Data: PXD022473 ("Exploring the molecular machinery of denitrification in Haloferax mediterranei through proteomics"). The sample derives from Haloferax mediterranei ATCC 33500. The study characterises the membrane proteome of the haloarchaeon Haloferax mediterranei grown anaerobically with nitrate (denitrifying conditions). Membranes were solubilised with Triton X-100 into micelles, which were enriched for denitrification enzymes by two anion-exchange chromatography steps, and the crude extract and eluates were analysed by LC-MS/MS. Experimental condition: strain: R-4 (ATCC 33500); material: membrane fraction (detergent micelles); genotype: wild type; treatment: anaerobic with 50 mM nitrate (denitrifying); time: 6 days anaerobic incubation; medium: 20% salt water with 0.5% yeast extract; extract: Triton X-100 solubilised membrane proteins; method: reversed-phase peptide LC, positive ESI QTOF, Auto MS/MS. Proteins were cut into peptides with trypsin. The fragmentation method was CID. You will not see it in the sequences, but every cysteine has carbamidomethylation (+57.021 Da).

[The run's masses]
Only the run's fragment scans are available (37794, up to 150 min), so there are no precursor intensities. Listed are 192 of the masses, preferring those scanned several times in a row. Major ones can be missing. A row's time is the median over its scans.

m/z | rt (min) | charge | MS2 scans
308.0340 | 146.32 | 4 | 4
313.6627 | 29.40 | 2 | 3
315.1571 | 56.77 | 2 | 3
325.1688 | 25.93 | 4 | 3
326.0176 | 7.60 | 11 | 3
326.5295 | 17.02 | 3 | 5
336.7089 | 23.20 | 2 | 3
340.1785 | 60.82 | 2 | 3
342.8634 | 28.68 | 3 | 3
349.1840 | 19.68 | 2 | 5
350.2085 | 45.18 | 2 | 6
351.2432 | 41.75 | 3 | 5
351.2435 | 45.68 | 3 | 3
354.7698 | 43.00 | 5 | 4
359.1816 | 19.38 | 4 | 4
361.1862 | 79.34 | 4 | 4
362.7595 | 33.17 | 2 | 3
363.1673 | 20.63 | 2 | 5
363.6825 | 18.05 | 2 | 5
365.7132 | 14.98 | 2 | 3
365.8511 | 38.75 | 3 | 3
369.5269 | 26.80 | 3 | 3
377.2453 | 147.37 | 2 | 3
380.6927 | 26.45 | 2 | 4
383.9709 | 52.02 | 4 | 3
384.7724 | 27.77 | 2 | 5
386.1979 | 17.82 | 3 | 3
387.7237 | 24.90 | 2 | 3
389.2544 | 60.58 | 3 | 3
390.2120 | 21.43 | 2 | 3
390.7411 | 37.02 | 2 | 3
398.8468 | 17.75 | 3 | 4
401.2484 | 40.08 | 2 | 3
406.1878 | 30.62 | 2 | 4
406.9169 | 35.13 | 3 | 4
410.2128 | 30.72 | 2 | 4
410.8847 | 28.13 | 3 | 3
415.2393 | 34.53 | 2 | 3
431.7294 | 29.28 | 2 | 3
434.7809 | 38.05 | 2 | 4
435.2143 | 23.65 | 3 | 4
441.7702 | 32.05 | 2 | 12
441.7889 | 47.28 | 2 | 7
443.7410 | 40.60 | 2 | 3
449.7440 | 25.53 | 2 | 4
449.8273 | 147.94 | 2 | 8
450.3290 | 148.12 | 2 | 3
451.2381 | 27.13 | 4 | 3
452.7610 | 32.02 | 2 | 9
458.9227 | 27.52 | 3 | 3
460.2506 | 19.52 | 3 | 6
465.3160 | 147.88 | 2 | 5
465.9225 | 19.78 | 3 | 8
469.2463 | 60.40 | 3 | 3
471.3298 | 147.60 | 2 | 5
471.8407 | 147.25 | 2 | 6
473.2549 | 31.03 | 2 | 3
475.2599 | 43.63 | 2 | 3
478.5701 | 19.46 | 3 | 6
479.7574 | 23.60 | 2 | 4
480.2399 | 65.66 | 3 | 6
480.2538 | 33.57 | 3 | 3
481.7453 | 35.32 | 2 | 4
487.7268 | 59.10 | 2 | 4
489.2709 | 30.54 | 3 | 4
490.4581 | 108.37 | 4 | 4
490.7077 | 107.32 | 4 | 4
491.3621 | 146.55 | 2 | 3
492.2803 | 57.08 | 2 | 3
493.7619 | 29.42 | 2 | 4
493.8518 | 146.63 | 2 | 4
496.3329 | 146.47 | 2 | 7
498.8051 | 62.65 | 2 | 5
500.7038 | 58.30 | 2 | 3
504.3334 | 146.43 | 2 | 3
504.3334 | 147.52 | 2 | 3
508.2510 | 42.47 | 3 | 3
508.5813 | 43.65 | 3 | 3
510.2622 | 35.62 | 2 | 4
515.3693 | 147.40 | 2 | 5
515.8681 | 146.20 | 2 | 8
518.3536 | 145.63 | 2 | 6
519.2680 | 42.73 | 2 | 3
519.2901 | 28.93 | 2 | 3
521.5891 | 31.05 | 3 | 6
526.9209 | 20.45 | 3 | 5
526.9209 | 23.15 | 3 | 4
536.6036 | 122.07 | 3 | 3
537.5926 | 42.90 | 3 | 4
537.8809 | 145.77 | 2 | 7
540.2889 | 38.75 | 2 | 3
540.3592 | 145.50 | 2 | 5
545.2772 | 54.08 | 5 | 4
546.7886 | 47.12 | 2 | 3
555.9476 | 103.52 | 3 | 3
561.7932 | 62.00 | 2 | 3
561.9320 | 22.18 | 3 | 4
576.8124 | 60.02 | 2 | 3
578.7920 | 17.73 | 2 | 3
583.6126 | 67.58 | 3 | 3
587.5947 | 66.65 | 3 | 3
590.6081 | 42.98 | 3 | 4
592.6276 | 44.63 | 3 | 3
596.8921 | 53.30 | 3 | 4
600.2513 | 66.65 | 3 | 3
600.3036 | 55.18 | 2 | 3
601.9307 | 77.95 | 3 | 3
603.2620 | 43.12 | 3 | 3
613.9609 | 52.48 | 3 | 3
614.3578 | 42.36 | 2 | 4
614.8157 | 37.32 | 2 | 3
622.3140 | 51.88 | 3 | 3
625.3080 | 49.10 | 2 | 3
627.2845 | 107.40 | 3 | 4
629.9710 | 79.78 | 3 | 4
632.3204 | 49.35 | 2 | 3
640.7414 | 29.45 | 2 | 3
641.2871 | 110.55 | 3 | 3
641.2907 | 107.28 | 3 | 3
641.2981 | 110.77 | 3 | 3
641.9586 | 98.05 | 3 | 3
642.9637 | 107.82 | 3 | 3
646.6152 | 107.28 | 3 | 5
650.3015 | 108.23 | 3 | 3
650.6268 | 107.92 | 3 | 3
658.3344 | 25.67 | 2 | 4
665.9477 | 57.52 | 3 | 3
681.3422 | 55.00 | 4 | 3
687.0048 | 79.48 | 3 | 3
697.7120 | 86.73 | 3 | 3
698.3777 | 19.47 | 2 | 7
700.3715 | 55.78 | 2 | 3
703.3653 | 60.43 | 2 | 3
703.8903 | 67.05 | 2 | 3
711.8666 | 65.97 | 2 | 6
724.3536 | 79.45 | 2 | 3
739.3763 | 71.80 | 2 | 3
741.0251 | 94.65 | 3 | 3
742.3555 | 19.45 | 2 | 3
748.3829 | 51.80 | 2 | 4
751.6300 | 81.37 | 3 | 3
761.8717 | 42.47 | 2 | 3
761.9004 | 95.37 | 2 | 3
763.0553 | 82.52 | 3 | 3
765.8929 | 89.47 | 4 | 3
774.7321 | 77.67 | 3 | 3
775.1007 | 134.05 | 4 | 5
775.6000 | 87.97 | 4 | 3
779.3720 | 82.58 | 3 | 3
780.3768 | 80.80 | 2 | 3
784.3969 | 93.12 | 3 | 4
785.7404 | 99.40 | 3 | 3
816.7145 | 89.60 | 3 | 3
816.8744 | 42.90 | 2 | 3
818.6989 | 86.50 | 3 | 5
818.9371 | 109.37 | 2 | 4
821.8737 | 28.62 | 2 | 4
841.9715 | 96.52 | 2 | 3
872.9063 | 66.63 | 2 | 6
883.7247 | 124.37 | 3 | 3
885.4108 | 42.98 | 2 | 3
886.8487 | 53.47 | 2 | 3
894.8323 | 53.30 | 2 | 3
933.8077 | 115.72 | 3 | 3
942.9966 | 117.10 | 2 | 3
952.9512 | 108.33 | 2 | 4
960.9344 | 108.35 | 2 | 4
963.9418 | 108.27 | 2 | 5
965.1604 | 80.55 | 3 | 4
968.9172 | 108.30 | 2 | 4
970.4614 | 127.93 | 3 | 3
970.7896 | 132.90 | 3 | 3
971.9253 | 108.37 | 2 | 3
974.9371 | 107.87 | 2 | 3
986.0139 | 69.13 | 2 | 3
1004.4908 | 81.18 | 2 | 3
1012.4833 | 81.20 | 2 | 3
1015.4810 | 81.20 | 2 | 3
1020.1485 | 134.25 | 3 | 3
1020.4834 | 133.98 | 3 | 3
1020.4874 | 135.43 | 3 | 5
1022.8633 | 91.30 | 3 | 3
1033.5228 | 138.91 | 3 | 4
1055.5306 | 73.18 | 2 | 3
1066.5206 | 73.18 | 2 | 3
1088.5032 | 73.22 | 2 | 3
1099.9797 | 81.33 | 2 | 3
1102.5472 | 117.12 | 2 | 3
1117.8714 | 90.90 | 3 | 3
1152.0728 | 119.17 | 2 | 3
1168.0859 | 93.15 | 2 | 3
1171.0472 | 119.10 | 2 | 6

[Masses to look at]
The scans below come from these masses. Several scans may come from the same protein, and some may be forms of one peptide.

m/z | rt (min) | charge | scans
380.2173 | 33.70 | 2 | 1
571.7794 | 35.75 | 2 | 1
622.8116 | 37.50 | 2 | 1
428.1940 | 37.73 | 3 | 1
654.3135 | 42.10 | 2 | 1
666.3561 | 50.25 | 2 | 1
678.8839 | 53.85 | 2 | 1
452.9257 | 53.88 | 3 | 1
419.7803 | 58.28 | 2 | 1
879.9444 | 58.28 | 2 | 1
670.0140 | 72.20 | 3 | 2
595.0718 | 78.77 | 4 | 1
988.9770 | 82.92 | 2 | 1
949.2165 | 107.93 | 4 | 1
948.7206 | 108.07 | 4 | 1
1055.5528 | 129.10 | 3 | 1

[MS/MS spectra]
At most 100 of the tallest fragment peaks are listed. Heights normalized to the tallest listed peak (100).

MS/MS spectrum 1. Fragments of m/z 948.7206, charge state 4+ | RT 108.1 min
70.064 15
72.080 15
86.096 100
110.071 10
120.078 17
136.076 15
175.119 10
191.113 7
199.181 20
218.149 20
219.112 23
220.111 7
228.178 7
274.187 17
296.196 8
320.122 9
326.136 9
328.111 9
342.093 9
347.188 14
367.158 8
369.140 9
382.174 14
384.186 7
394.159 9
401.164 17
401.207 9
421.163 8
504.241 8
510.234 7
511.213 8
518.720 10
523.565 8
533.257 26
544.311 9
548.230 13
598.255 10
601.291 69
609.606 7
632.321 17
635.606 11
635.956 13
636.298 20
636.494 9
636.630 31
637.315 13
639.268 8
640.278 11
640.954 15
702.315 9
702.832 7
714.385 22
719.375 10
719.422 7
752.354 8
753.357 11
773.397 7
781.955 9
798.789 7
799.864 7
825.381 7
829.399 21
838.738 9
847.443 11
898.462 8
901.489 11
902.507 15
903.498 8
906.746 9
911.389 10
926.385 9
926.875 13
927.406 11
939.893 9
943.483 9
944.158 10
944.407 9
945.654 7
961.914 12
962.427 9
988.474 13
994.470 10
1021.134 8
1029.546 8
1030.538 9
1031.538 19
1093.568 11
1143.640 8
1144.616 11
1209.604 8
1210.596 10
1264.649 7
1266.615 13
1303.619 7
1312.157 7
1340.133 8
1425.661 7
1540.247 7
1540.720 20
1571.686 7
Interpreted peaks: 86.10 is immonium L/I, 601.29 is y5, 714.39 is y6, 829.40 is y7, 199.18 is a2, 120.08 is immonium F, 274.19 is y2, 401.16 is int(GDLD), 632.32 is b12-H2O^2+, 136.08 is immonium Y, 70.06 is immonium P, 72.08 is immonium V, 988.47 is b27^3+, 847.44 is b16^2+, 1093.57 is b20^2+, 110.07 is immonium H, 175.12 is y1, 328.11 is int(PDD), 320.12 is int(DFG), 504.24 is y4, 1425.66 is b26^2+
Possible sequences:
1. IIAGHPAYEVTEGEILLHLEDDDFGDLDIPDDVR, 90%
Likely co-fragmented peptide: AFYEQLLEGLVVGEEAK/2 at m/z 947.99, with 218.15 is y2, 219.11 is b2, 347.19 is y3, 382.17 is b3, 533.26 is y5, 752.35 is b6, 1030.54 is y10

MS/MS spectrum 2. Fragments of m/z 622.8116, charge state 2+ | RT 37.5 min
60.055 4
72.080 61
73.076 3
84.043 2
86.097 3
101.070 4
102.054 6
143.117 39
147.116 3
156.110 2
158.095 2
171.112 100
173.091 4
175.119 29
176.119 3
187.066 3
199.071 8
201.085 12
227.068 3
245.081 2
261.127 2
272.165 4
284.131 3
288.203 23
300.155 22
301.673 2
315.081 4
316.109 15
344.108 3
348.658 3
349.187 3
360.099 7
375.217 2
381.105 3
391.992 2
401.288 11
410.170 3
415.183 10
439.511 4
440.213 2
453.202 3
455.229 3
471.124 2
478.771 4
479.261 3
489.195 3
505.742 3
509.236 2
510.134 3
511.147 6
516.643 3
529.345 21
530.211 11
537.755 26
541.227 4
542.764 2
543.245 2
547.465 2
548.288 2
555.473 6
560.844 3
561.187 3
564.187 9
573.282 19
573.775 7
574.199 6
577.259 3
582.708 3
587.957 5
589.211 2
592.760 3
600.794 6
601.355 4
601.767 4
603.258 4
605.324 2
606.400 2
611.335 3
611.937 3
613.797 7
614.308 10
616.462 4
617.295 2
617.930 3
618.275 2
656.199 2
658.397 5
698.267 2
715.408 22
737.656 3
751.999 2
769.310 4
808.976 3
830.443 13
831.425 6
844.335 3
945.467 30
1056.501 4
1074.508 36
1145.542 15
Interpreted peaks: 171.11 is b2, 72.08 is immonium V, 143.12 is a2, 1074.51 is y9, 945.47 is y8, 175.12 is y1, 537.76 is y9^2+, 288.20 is y2, 300.16 is b3, 715.41 is y6, 529.35 is y4, 573.28 is y10^2+, 1145.54 is y10, 830.44 is y7, 201.09 is int(AE), 530.21 is b5, 401.29 is y3, 415.18 is b4, 613.80 is p-H2O^2+, 102.05 is immonium E, 658.40 is y5, 272.17 is a3, 1056.50 is y9-H2O, 173.09 is int(AE-CO), 101.07 is immonium Q, 86.10 is immonium L/I, 844.34 is b8, 698.27 is b7-H2O, 158.10 is y1-NH3
Possible sequences:
1. VAEDDGEQILR, 99%

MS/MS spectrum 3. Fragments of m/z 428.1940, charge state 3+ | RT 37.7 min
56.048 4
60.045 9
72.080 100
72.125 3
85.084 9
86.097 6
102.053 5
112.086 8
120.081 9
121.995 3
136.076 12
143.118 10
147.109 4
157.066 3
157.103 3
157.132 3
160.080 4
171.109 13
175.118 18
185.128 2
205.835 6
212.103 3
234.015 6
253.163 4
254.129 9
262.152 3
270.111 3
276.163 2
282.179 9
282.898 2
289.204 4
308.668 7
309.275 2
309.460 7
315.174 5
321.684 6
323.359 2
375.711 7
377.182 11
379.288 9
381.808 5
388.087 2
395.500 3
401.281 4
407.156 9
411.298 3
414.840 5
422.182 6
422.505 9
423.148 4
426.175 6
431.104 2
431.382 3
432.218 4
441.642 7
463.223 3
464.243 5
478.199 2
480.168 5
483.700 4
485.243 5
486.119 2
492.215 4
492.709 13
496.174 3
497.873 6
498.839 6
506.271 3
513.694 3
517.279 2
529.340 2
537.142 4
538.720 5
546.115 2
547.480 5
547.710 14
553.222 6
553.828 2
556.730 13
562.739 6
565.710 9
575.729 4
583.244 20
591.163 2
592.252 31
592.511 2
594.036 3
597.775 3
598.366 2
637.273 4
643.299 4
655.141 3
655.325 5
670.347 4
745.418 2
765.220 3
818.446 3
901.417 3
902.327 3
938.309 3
Compared with scan 2, the neutral mass is about 37.95 Da heavier. The peaks in common include that scan's b2, y1, y3 and y4. Moved by the same mass, divided by the ion's charge: scan 2's y9^2+ to 556.73, y10^2+ to 592.25.
Interpreted peaks: 72.08 is immonium V, 592.25 is y10^2+, 583.24 is y10-H2O^2+, 175.12 is y1, 171.11 is b2, 556.73 is y9^2+, 377.18 is y6^2+, 143.12 is a2, 112.09 is immonium R-NH3, 86.10 is immonium L/I, 422.18 is p-H2O^3+, 426.18 is y7-NH3^2+, 102.05 is immonium E, 401.28 is y3, 492.22 is y8^2+, 483.70 is y8-NH3^2+, 529.34 is y4
Possible sequences:
1. VAEDDGEQILR and a potassium ion in place of a proton (+37.956 Da), position not fixed by the fragments, 90%

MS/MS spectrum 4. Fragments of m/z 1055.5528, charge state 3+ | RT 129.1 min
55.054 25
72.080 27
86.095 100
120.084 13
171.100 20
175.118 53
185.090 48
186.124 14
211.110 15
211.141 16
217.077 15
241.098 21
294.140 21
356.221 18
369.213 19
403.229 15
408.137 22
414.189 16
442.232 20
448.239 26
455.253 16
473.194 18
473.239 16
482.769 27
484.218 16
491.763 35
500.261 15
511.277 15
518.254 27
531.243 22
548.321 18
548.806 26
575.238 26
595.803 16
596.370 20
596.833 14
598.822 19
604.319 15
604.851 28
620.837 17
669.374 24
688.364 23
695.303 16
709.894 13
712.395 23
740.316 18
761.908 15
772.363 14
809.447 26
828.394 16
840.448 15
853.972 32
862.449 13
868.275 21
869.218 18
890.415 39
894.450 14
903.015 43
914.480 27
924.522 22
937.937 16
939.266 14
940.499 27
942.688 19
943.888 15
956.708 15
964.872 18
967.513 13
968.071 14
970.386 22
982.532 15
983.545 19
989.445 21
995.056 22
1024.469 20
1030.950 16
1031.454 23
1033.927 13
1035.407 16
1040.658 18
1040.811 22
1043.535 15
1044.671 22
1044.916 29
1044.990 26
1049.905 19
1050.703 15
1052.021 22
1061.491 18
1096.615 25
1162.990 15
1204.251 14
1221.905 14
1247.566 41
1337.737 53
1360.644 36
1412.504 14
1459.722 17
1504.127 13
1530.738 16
Interpreted peaks: 86.10 is immonium L/I, 175.12 is y1, 1337.74 is b12, 903.02 is b17^2+, 1247.57 is y11, 890.42 is y8, 1360.64 is y12, 491.76 is b9^2+, 604.85 is b11^2+, 482.77 is b9-H2O^2+, 518.25 is y4, 72.08 is immonium V, 914.48 is y17^2+, 809.45 is b15-NH3^2+, 669.37 is b12^2+, 712.40 is b6, 688.36 is y6, 369.21 is int(PSIA), 1049.91 is p-NH3^3+, 548.32 is b10^2+, 1459.72 is y13, 1530.74 is y14, 982.53 is b9, 840.45 is b7, 403.23 is y3, 894.45 is b8-NH3
Possible sequences:
1. KQNEVLQAAILEPSIAVLDEIDSGLDIDR, 90%

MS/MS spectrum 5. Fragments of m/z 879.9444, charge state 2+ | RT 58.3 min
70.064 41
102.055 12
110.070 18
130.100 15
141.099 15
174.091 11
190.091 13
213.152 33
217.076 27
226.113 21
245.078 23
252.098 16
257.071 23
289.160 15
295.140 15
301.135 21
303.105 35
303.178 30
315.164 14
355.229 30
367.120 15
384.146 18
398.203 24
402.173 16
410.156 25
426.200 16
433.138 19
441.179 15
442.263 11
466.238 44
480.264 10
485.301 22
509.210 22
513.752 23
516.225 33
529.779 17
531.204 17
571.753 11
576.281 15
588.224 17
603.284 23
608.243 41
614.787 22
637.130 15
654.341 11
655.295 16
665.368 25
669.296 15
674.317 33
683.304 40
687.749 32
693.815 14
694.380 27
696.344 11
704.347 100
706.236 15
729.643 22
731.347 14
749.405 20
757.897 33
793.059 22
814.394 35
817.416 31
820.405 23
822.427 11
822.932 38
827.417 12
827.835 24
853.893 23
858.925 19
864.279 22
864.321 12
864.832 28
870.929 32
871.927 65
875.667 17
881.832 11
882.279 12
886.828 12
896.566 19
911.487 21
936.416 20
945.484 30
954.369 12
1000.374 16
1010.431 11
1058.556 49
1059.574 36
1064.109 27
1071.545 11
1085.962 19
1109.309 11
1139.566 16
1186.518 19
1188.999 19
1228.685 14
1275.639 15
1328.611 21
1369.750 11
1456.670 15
Interpreted peaks: 704.35 is y5, 1058.56 is y8, 466.24 is y3, 683.30 is b7-H2O, 814.39 is b8, 757.90 is y13^2+, 870.93 is p-H2O^2+, 817.42 is y6, 303.18 is y2, 945.48 is y7, 665.37 is y11^2+, 245.08 is b2, 749.41 is y13-NH3^2+, 110.07 is immonium H, 531.20 is b5, 588.22 is b6, 1139.57 is b11-NH3, 1275.64 is b12-H2O, 1228.69 is y10, 102.06 is immonium E, 822.43 is y14^2+
Possible sequences:
1. DEQGTGILQITHYQR, 99%

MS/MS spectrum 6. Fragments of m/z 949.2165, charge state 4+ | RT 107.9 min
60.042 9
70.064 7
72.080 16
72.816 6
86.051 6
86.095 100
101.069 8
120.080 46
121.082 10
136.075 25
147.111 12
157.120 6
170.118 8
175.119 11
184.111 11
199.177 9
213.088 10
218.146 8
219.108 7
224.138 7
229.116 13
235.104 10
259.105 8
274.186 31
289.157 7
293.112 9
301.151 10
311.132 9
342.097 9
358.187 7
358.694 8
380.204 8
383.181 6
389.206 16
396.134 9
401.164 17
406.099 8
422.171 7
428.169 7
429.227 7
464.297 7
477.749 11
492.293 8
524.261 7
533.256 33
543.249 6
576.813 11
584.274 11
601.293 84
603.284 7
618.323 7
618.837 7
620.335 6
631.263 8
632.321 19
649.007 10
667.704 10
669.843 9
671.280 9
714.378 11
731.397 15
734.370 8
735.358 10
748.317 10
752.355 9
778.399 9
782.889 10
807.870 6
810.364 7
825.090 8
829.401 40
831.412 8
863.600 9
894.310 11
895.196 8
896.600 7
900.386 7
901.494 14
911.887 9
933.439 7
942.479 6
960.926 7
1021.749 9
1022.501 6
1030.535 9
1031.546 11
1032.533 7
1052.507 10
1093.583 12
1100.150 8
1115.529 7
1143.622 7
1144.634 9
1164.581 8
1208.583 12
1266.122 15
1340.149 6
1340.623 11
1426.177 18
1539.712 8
Interpreted peaks: 86.10 is immonium L/I, 601.29 is y5, 120.08 is immonium F, 829.40 is y7, 274.19 is y2, 136.08 is immonium Y, 632.32 is b12-H2O^2+, 401.16 is int(GDLD), 72.08 is immonium V, 1266.12 is b23^2+, 229.12 is int(EV), 1208.58 is b22^2+, 1093.58 is b20^2+, 576.81 is b11^2+, 584.27 is y5-NH3, 175.12 is y1, 714.38 is y6, 121.08 is immonium F M+1, 301.15 is y5^2+, 213.09 is int(PD), 293.11 is int(YE), 199.18 is a2, 669.84 is b13^2+, 734.37 is b14^2+, 1539.71 is b28^2+, 492.29 is b5, 70.06 is immonium P, 464.30 is a5, 942.48 is y8
Possible sequences:
1. IIAGHPAYEVTEGEILLHLEDDDFGDLDIPDDVR isolated at M+2, 90%

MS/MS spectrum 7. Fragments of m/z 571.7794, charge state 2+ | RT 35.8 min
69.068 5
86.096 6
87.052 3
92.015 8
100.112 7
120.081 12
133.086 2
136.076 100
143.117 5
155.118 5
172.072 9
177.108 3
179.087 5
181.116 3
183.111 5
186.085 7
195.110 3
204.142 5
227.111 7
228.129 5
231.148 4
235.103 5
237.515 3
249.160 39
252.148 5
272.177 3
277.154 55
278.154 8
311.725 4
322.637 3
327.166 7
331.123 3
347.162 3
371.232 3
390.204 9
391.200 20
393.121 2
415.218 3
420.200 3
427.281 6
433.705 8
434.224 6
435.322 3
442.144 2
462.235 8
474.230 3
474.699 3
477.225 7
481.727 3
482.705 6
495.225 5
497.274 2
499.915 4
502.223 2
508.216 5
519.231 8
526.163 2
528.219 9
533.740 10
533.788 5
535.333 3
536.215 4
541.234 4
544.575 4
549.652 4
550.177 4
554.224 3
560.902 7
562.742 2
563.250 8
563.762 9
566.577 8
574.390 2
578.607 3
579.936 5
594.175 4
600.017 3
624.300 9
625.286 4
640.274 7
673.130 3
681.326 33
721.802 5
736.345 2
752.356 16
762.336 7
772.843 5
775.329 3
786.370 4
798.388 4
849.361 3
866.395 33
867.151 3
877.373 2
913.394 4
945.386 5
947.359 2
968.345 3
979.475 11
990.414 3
Interpreted peaks: 136.08 is immonium Y, 277.15 is b2, 249.16 is a2, 866.40 is y9, 681.33 is y7, 391.20 is b3, 752.36 is y8, 120.08 is immonium F, 979.48 is y10, 624.30 is y6, 390.20 is y4, 433.71 is y9^2+, 462.24 is b4, 477.23 is y5, 86.10 is immonium L/I, 481.73 is y10-NH3^2+, 849.36 is y9-NH3, 331.12 is int(SGGE), 502.22 is b5-NH3
Possible sequences:
1. YLNAGFSGGEK, 99%

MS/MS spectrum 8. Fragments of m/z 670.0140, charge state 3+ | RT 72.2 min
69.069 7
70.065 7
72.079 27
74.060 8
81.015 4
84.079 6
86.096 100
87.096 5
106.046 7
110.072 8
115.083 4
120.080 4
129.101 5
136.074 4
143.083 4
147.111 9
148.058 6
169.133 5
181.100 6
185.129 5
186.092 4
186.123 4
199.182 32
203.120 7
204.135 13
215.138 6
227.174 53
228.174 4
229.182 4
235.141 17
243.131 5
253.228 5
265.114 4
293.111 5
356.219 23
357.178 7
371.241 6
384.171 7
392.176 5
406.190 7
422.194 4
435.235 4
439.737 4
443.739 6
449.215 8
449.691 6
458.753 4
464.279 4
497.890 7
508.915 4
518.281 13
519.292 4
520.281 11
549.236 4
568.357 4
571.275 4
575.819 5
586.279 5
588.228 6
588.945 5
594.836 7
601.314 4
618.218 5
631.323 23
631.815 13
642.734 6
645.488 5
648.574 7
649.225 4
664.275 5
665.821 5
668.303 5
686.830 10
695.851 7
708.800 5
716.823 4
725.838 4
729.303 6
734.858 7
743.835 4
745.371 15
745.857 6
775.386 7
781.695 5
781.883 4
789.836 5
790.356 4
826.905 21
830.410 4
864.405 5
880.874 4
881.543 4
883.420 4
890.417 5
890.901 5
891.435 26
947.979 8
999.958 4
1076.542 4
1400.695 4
Interpreted peaks: 86.10 is immonium L/I, 227.17 is b2, 199.18 is a2, 72.08 is immonium V, 891.44 is y15^2+, 631.32 is y11^2+, 356.22 is b3, 826.91 is y14^2+, 745.37 is y13^2+, 204.14 is y2, 686.83 is y12-H2O^2+, 147.11 is y1, 74.06 is y1^2+, 947.98 is y16^2+, 449.22 is int(PDHV), 110.07 is immonium H, 70.07 is immonium P, 695.85 is y12^2+, 84.08 is immonium K-NH3, 293.11 is int(EY), 136.07 is immonium Y, 186.12 is y2-H2O, 519.29 is b4
Possible sequences:
1. ILEYVEPDHVHIMLDGK, 99%

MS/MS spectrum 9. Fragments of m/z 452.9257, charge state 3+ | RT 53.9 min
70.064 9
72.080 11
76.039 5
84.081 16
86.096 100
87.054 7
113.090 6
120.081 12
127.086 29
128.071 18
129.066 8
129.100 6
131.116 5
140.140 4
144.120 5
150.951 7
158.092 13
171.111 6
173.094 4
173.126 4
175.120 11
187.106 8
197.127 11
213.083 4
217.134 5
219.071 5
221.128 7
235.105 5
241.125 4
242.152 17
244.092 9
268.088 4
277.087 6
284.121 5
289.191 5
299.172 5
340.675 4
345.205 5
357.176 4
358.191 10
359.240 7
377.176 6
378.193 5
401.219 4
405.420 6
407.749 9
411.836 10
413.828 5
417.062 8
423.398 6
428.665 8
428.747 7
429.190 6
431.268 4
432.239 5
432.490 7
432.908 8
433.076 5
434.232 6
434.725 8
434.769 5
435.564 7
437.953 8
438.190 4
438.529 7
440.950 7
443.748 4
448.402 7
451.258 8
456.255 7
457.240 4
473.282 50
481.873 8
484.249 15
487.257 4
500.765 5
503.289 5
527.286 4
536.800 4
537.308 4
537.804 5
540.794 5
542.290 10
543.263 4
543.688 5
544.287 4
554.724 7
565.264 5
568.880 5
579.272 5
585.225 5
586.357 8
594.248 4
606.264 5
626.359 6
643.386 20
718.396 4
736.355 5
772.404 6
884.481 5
Interpreted peaks: 86.10 is immonium L/I, 473.28 is y4, 643.39 is y6, 242.15 is b2, 158.09 is y1-NH3, 175.12 is y1, 72.08 is immonium V, 407.75 is y7^2+, 586.36 is y5, 451.26 is y8^2+, 456.26 is y4-NH3, 87.05 is immonium N, 359.24 is y3, 626.36 is y6-NH3, 434.23 is b8-NH3^2+, 299.17 is int(INA), 884.48 is b8, 357.18 is b3
Possible sequences:
1. LQDVSK(carb)GINALR, 90%

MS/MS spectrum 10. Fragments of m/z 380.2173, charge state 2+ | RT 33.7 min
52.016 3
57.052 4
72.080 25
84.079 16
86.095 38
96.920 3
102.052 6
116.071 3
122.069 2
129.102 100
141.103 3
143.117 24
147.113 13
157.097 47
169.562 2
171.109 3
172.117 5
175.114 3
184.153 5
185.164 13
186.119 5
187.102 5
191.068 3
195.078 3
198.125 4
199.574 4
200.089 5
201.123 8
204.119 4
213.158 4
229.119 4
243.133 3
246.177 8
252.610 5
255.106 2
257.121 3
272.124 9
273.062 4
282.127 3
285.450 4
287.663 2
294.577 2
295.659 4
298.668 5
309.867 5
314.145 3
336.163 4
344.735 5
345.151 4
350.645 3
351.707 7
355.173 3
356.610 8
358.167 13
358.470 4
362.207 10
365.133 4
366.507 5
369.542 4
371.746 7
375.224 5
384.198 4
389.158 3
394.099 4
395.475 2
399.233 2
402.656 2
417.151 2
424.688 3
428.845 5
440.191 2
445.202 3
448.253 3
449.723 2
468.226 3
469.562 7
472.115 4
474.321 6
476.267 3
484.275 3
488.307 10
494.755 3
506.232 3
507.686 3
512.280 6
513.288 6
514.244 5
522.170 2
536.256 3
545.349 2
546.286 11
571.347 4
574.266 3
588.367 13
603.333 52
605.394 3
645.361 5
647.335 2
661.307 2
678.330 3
Interpreted peaks: 129.10 is a2, 603.33 is y5, 157.10 is b2, 86.10 is immonium L/I, 72.08 is immonium V, 147.11 is y1, 488.31 is y4, 272.12 is b3, 201.12 is int(DL-CO), 351.71 is y6^2+, 514.24 is b5, 375.22 is y3, 229.12 is int(DL), 243.13 is int(LE)
Possible sequences:
1. GVDLEVK, 99%

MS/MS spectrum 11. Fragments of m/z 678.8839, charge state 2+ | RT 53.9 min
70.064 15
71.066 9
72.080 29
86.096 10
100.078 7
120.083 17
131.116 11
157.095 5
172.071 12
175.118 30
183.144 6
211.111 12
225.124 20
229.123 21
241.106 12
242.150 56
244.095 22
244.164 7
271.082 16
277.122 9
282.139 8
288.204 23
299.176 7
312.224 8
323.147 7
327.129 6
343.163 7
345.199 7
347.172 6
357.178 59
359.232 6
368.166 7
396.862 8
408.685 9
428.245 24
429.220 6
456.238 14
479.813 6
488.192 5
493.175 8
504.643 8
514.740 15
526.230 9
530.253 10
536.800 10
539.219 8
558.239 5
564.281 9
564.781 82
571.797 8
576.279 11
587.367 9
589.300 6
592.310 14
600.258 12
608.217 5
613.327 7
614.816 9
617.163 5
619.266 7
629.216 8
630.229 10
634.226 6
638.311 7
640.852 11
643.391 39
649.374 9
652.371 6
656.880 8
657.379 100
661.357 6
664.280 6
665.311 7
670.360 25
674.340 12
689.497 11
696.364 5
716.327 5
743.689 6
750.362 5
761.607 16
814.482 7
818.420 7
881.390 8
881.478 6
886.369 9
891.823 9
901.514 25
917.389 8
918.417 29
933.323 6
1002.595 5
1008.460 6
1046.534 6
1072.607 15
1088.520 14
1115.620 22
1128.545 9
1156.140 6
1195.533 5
The same neutral mass as scan 9, at another charge and at about the same time. The peaks in common include that scan's b2, b3, y1 and y6.
Interpreted peaks: 357.18 is b3, 242.15 is b2, 643.39 is y6, 175.12 is y1, 72.08 is immonium V, 670.36 is p-NH3^2+, 901.51 is y8, 288.20 is y2, 1115.62 is y10, 225.12 is b2-NH3, 456.24 is b4, 86.10 is immonium L/I, 343.16 is int(QDV), 814.48 is y7, 613.33 is y11-H2O^2+, 696.36 is b6-H2O
Possible sequences:
1. LQDVSK(carb)GINALR, 90%

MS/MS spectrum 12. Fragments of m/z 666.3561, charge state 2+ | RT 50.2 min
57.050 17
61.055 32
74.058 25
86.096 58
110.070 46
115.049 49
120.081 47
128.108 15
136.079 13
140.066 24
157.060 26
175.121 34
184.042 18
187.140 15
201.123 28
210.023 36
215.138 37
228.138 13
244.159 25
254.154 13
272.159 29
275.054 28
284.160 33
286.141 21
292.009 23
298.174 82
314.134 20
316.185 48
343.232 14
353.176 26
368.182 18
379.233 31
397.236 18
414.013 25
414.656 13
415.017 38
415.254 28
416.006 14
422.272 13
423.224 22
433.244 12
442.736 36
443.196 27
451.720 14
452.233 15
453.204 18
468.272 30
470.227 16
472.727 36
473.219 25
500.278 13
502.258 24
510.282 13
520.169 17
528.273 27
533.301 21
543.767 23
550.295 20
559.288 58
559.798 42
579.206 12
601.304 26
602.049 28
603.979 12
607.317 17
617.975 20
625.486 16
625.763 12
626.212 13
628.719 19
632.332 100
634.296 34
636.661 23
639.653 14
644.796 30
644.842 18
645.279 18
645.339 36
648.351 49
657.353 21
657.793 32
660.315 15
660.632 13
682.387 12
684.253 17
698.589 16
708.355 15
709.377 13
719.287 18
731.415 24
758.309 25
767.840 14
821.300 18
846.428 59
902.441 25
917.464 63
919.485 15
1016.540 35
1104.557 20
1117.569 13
Interpreted peaks: 632.33 is y6, 298.17 is b3-H2O, 917.46 is y9, 846.43 is y8, 86.10 is immonium L/I, 559.29 is y11^2+, 316.19 is b3, 215.14 is b2, 1016.54 is y10, 175.12 is y1, 468.27 is b5-H2O, 272.16 is int(TVA), 415.25 is b4, 601.30 is y12-NH3^2+, 74.06 is immonium T, 657.35 is p-H2O^2+, 286.14 is int(VAD), 550.30 is y11-H2O^2+, 187.14 is a2, 1117.57 is y11
Possible sequences:
1. LTTVADVGETVAR, 90%

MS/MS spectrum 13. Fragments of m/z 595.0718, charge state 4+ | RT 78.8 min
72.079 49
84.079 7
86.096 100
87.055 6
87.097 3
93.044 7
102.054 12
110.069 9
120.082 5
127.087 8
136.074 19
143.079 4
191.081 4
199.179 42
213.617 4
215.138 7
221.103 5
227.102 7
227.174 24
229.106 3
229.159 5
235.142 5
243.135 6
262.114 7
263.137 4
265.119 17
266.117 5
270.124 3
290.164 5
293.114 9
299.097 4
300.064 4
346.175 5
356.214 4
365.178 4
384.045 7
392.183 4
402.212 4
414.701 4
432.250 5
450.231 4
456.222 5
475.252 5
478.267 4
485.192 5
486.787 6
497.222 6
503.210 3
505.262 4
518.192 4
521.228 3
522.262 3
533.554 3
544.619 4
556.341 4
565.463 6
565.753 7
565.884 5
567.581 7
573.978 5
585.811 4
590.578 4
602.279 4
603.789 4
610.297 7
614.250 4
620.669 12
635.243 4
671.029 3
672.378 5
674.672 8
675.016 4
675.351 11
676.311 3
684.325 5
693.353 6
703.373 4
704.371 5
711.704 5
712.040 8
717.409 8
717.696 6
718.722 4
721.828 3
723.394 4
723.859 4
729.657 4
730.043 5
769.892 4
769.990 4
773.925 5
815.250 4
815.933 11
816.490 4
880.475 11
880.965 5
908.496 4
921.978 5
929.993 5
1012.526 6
Interpreted peaks: none
Possible sequences: none found

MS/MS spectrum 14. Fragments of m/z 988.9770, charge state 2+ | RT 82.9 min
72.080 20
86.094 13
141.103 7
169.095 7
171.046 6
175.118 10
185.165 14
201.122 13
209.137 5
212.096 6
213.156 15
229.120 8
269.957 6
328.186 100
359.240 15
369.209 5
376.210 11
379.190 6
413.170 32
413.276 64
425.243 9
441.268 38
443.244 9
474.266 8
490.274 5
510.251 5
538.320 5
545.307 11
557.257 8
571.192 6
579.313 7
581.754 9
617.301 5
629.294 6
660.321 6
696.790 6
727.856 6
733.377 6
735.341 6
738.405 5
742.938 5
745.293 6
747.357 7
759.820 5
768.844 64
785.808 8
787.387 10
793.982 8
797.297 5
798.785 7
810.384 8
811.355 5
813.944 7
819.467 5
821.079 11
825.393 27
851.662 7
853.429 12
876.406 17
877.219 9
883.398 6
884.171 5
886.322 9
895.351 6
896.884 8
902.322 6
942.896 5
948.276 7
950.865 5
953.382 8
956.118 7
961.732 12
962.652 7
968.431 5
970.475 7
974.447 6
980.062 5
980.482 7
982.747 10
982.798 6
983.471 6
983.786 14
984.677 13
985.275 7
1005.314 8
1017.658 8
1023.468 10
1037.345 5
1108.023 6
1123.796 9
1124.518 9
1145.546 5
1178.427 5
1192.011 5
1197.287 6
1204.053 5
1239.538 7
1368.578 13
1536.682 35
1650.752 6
Interpreted peaks: 328.19 is b3, 413.28 is a4, 768.84 is y14^2+, 441.27 is b4, 1536.68 is y14, 825.39 is y15^2+, 72.08 is immonium V, 876.41 is y8, 359.24 is y3, 213.16 is b2, 185.17 is a2, 86.09 is immonium L/I, 1368.58 is y12, 853.43 is b8, 545.31 is y5, 1023.47 is y9, 175.12 is y1, 1124.52 is y10, 474.27 is y4, 169.10 is int(PA), 747.36 is y7, 980.48 is p-NH3^2+, 141.10 is int(PA-CO), 1239.54 is y11, 660.32 is y6, 738.41 is b7, 538.32 is b5
Possible sequences:
1. VLDLPAEDTFESDADALR, 99%

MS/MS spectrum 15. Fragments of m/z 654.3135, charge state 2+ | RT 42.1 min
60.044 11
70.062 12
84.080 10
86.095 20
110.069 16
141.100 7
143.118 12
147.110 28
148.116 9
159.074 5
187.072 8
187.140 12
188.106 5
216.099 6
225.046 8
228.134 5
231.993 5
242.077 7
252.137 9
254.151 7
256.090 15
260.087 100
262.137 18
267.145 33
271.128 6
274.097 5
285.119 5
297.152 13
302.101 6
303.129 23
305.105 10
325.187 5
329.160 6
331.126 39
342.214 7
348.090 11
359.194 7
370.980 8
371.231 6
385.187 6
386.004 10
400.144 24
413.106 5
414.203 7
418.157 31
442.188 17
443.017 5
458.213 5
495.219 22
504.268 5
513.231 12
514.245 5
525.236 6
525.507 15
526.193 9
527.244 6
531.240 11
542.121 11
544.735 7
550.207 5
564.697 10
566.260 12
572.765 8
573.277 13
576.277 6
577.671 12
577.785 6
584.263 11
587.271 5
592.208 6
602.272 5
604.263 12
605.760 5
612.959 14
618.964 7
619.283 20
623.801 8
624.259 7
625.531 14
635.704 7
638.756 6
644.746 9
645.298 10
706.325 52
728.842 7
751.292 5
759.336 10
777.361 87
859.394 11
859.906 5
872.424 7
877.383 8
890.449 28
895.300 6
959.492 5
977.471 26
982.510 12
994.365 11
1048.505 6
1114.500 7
Interpreted peaks: 260.09 is b3, 777.36 is y7, 706.33 is y6, 331.13 is b4, 418.16 is b5, 890.45 is y8, 977.47 is y9, 400.14 is b5-H2O, 303.13 is a4, 86.10 is immonium L/I, 619.28 is y5, 262.14 is y2, 573.28 is y11-H2O^2+, 513.23 is b6-H2O, 531.24 is b6, 60.04 is a1, 584.26 is b7-H2O, 645.30 is p-H2O^2+, 84.08 is immonium K-NH3, 187.07 is int(DA), 359.19 is int(SLAS), 872.42 is y8-H2O, 242.08 is b3-H2O, 1048.51 is y10, 602.27 is b7, 159.07 is int(AS), 504.27 is y4
Possible sequences:
1. SGDASLASDLEDK, 90%

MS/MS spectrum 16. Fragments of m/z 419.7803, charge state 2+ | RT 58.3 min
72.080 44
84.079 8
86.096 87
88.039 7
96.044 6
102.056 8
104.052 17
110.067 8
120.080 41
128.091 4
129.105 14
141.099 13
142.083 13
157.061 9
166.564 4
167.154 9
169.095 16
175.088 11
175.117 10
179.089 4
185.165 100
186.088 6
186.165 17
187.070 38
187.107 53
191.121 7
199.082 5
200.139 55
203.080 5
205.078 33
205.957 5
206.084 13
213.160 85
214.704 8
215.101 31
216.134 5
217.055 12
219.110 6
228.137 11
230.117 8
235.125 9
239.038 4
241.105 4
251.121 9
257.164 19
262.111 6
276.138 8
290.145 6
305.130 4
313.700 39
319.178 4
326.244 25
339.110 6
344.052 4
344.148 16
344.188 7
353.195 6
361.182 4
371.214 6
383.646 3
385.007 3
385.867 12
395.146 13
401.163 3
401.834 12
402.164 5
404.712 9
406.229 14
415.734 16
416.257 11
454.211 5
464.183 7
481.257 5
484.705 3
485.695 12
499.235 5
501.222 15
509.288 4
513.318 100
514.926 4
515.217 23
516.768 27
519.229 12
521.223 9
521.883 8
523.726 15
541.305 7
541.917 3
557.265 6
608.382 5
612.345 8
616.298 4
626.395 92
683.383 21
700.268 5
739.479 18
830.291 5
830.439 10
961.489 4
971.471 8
Interpreted peaks: 185.17 is a2, 513.32 is y4, 626.40 is y5, 86.10 is immonium L/I, 213.16 is b2, 72.08 is immonium V, 313.70 is y5^2+, 326.24 is b3, 257.16 is y4^2+, 739.48 is y6, 416.26 is y3, 175.12 is y1
Possible sequences:
1. VILPQLR, 95%
Likely co-fragmented peptide: NLAMFAAAVHSK/3 at m/z 420.56, with 541.31 is y5, 612.35 is y6, 683.38 is y7, 961.49 is y9

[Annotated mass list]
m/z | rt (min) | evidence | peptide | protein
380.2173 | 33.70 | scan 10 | GVDLEVK | abc31A
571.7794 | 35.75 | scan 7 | YLNAGFSGGEK | abc31A
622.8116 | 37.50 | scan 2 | VAEDDGEQILR | abc31A
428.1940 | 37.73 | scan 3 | VAEDDGEQILR, carrying a potassium ion in place of a proton (+37.956 Da) at an undetermined site | abc31A
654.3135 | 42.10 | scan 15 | SGDASLASDLEDK | abc31A
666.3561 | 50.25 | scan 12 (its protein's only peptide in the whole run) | LTTVADVGETVAR | ligA (rests on one peptide)
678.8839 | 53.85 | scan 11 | LQDVSK(carb)GINALR | abc31A
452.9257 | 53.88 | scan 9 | LQDVSK(carb)GINALR | abc31A
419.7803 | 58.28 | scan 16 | VILPQLR | ugpA
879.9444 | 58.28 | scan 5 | DEQGTGILQITHYQR | abc31A
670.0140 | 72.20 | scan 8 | ILEYVEPDHVHIMLDGK | abc31A
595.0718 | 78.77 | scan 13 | unknown | -
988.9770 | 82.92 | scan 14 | VLDLPAEDTFESDADALR | rplC
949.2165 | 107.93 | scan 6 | IIAGHPAYEVTEGEILLHLEDDDFGDLDIPDDVR isolated at M+2 | abc31A
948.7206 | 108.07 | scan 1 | IIAGHPAYEVTEGEILLHLEDDDFGDLDIPDDVR | abc31A
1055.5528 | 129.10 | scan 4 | KQNEVLQAAILEPSIAVLDEIDSGLDIDR | abc31A

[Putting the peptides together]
- Scans 1, 2, 3, 4, 5, 6, 7, 8, 9, 10, 11 and 15: 9 peptides of ABC transporter ATP-binding protein (abc31A, I3R2T9). These scans cover residues 13-30, 51-84, 189-272 and 276-288 of its 301 residues.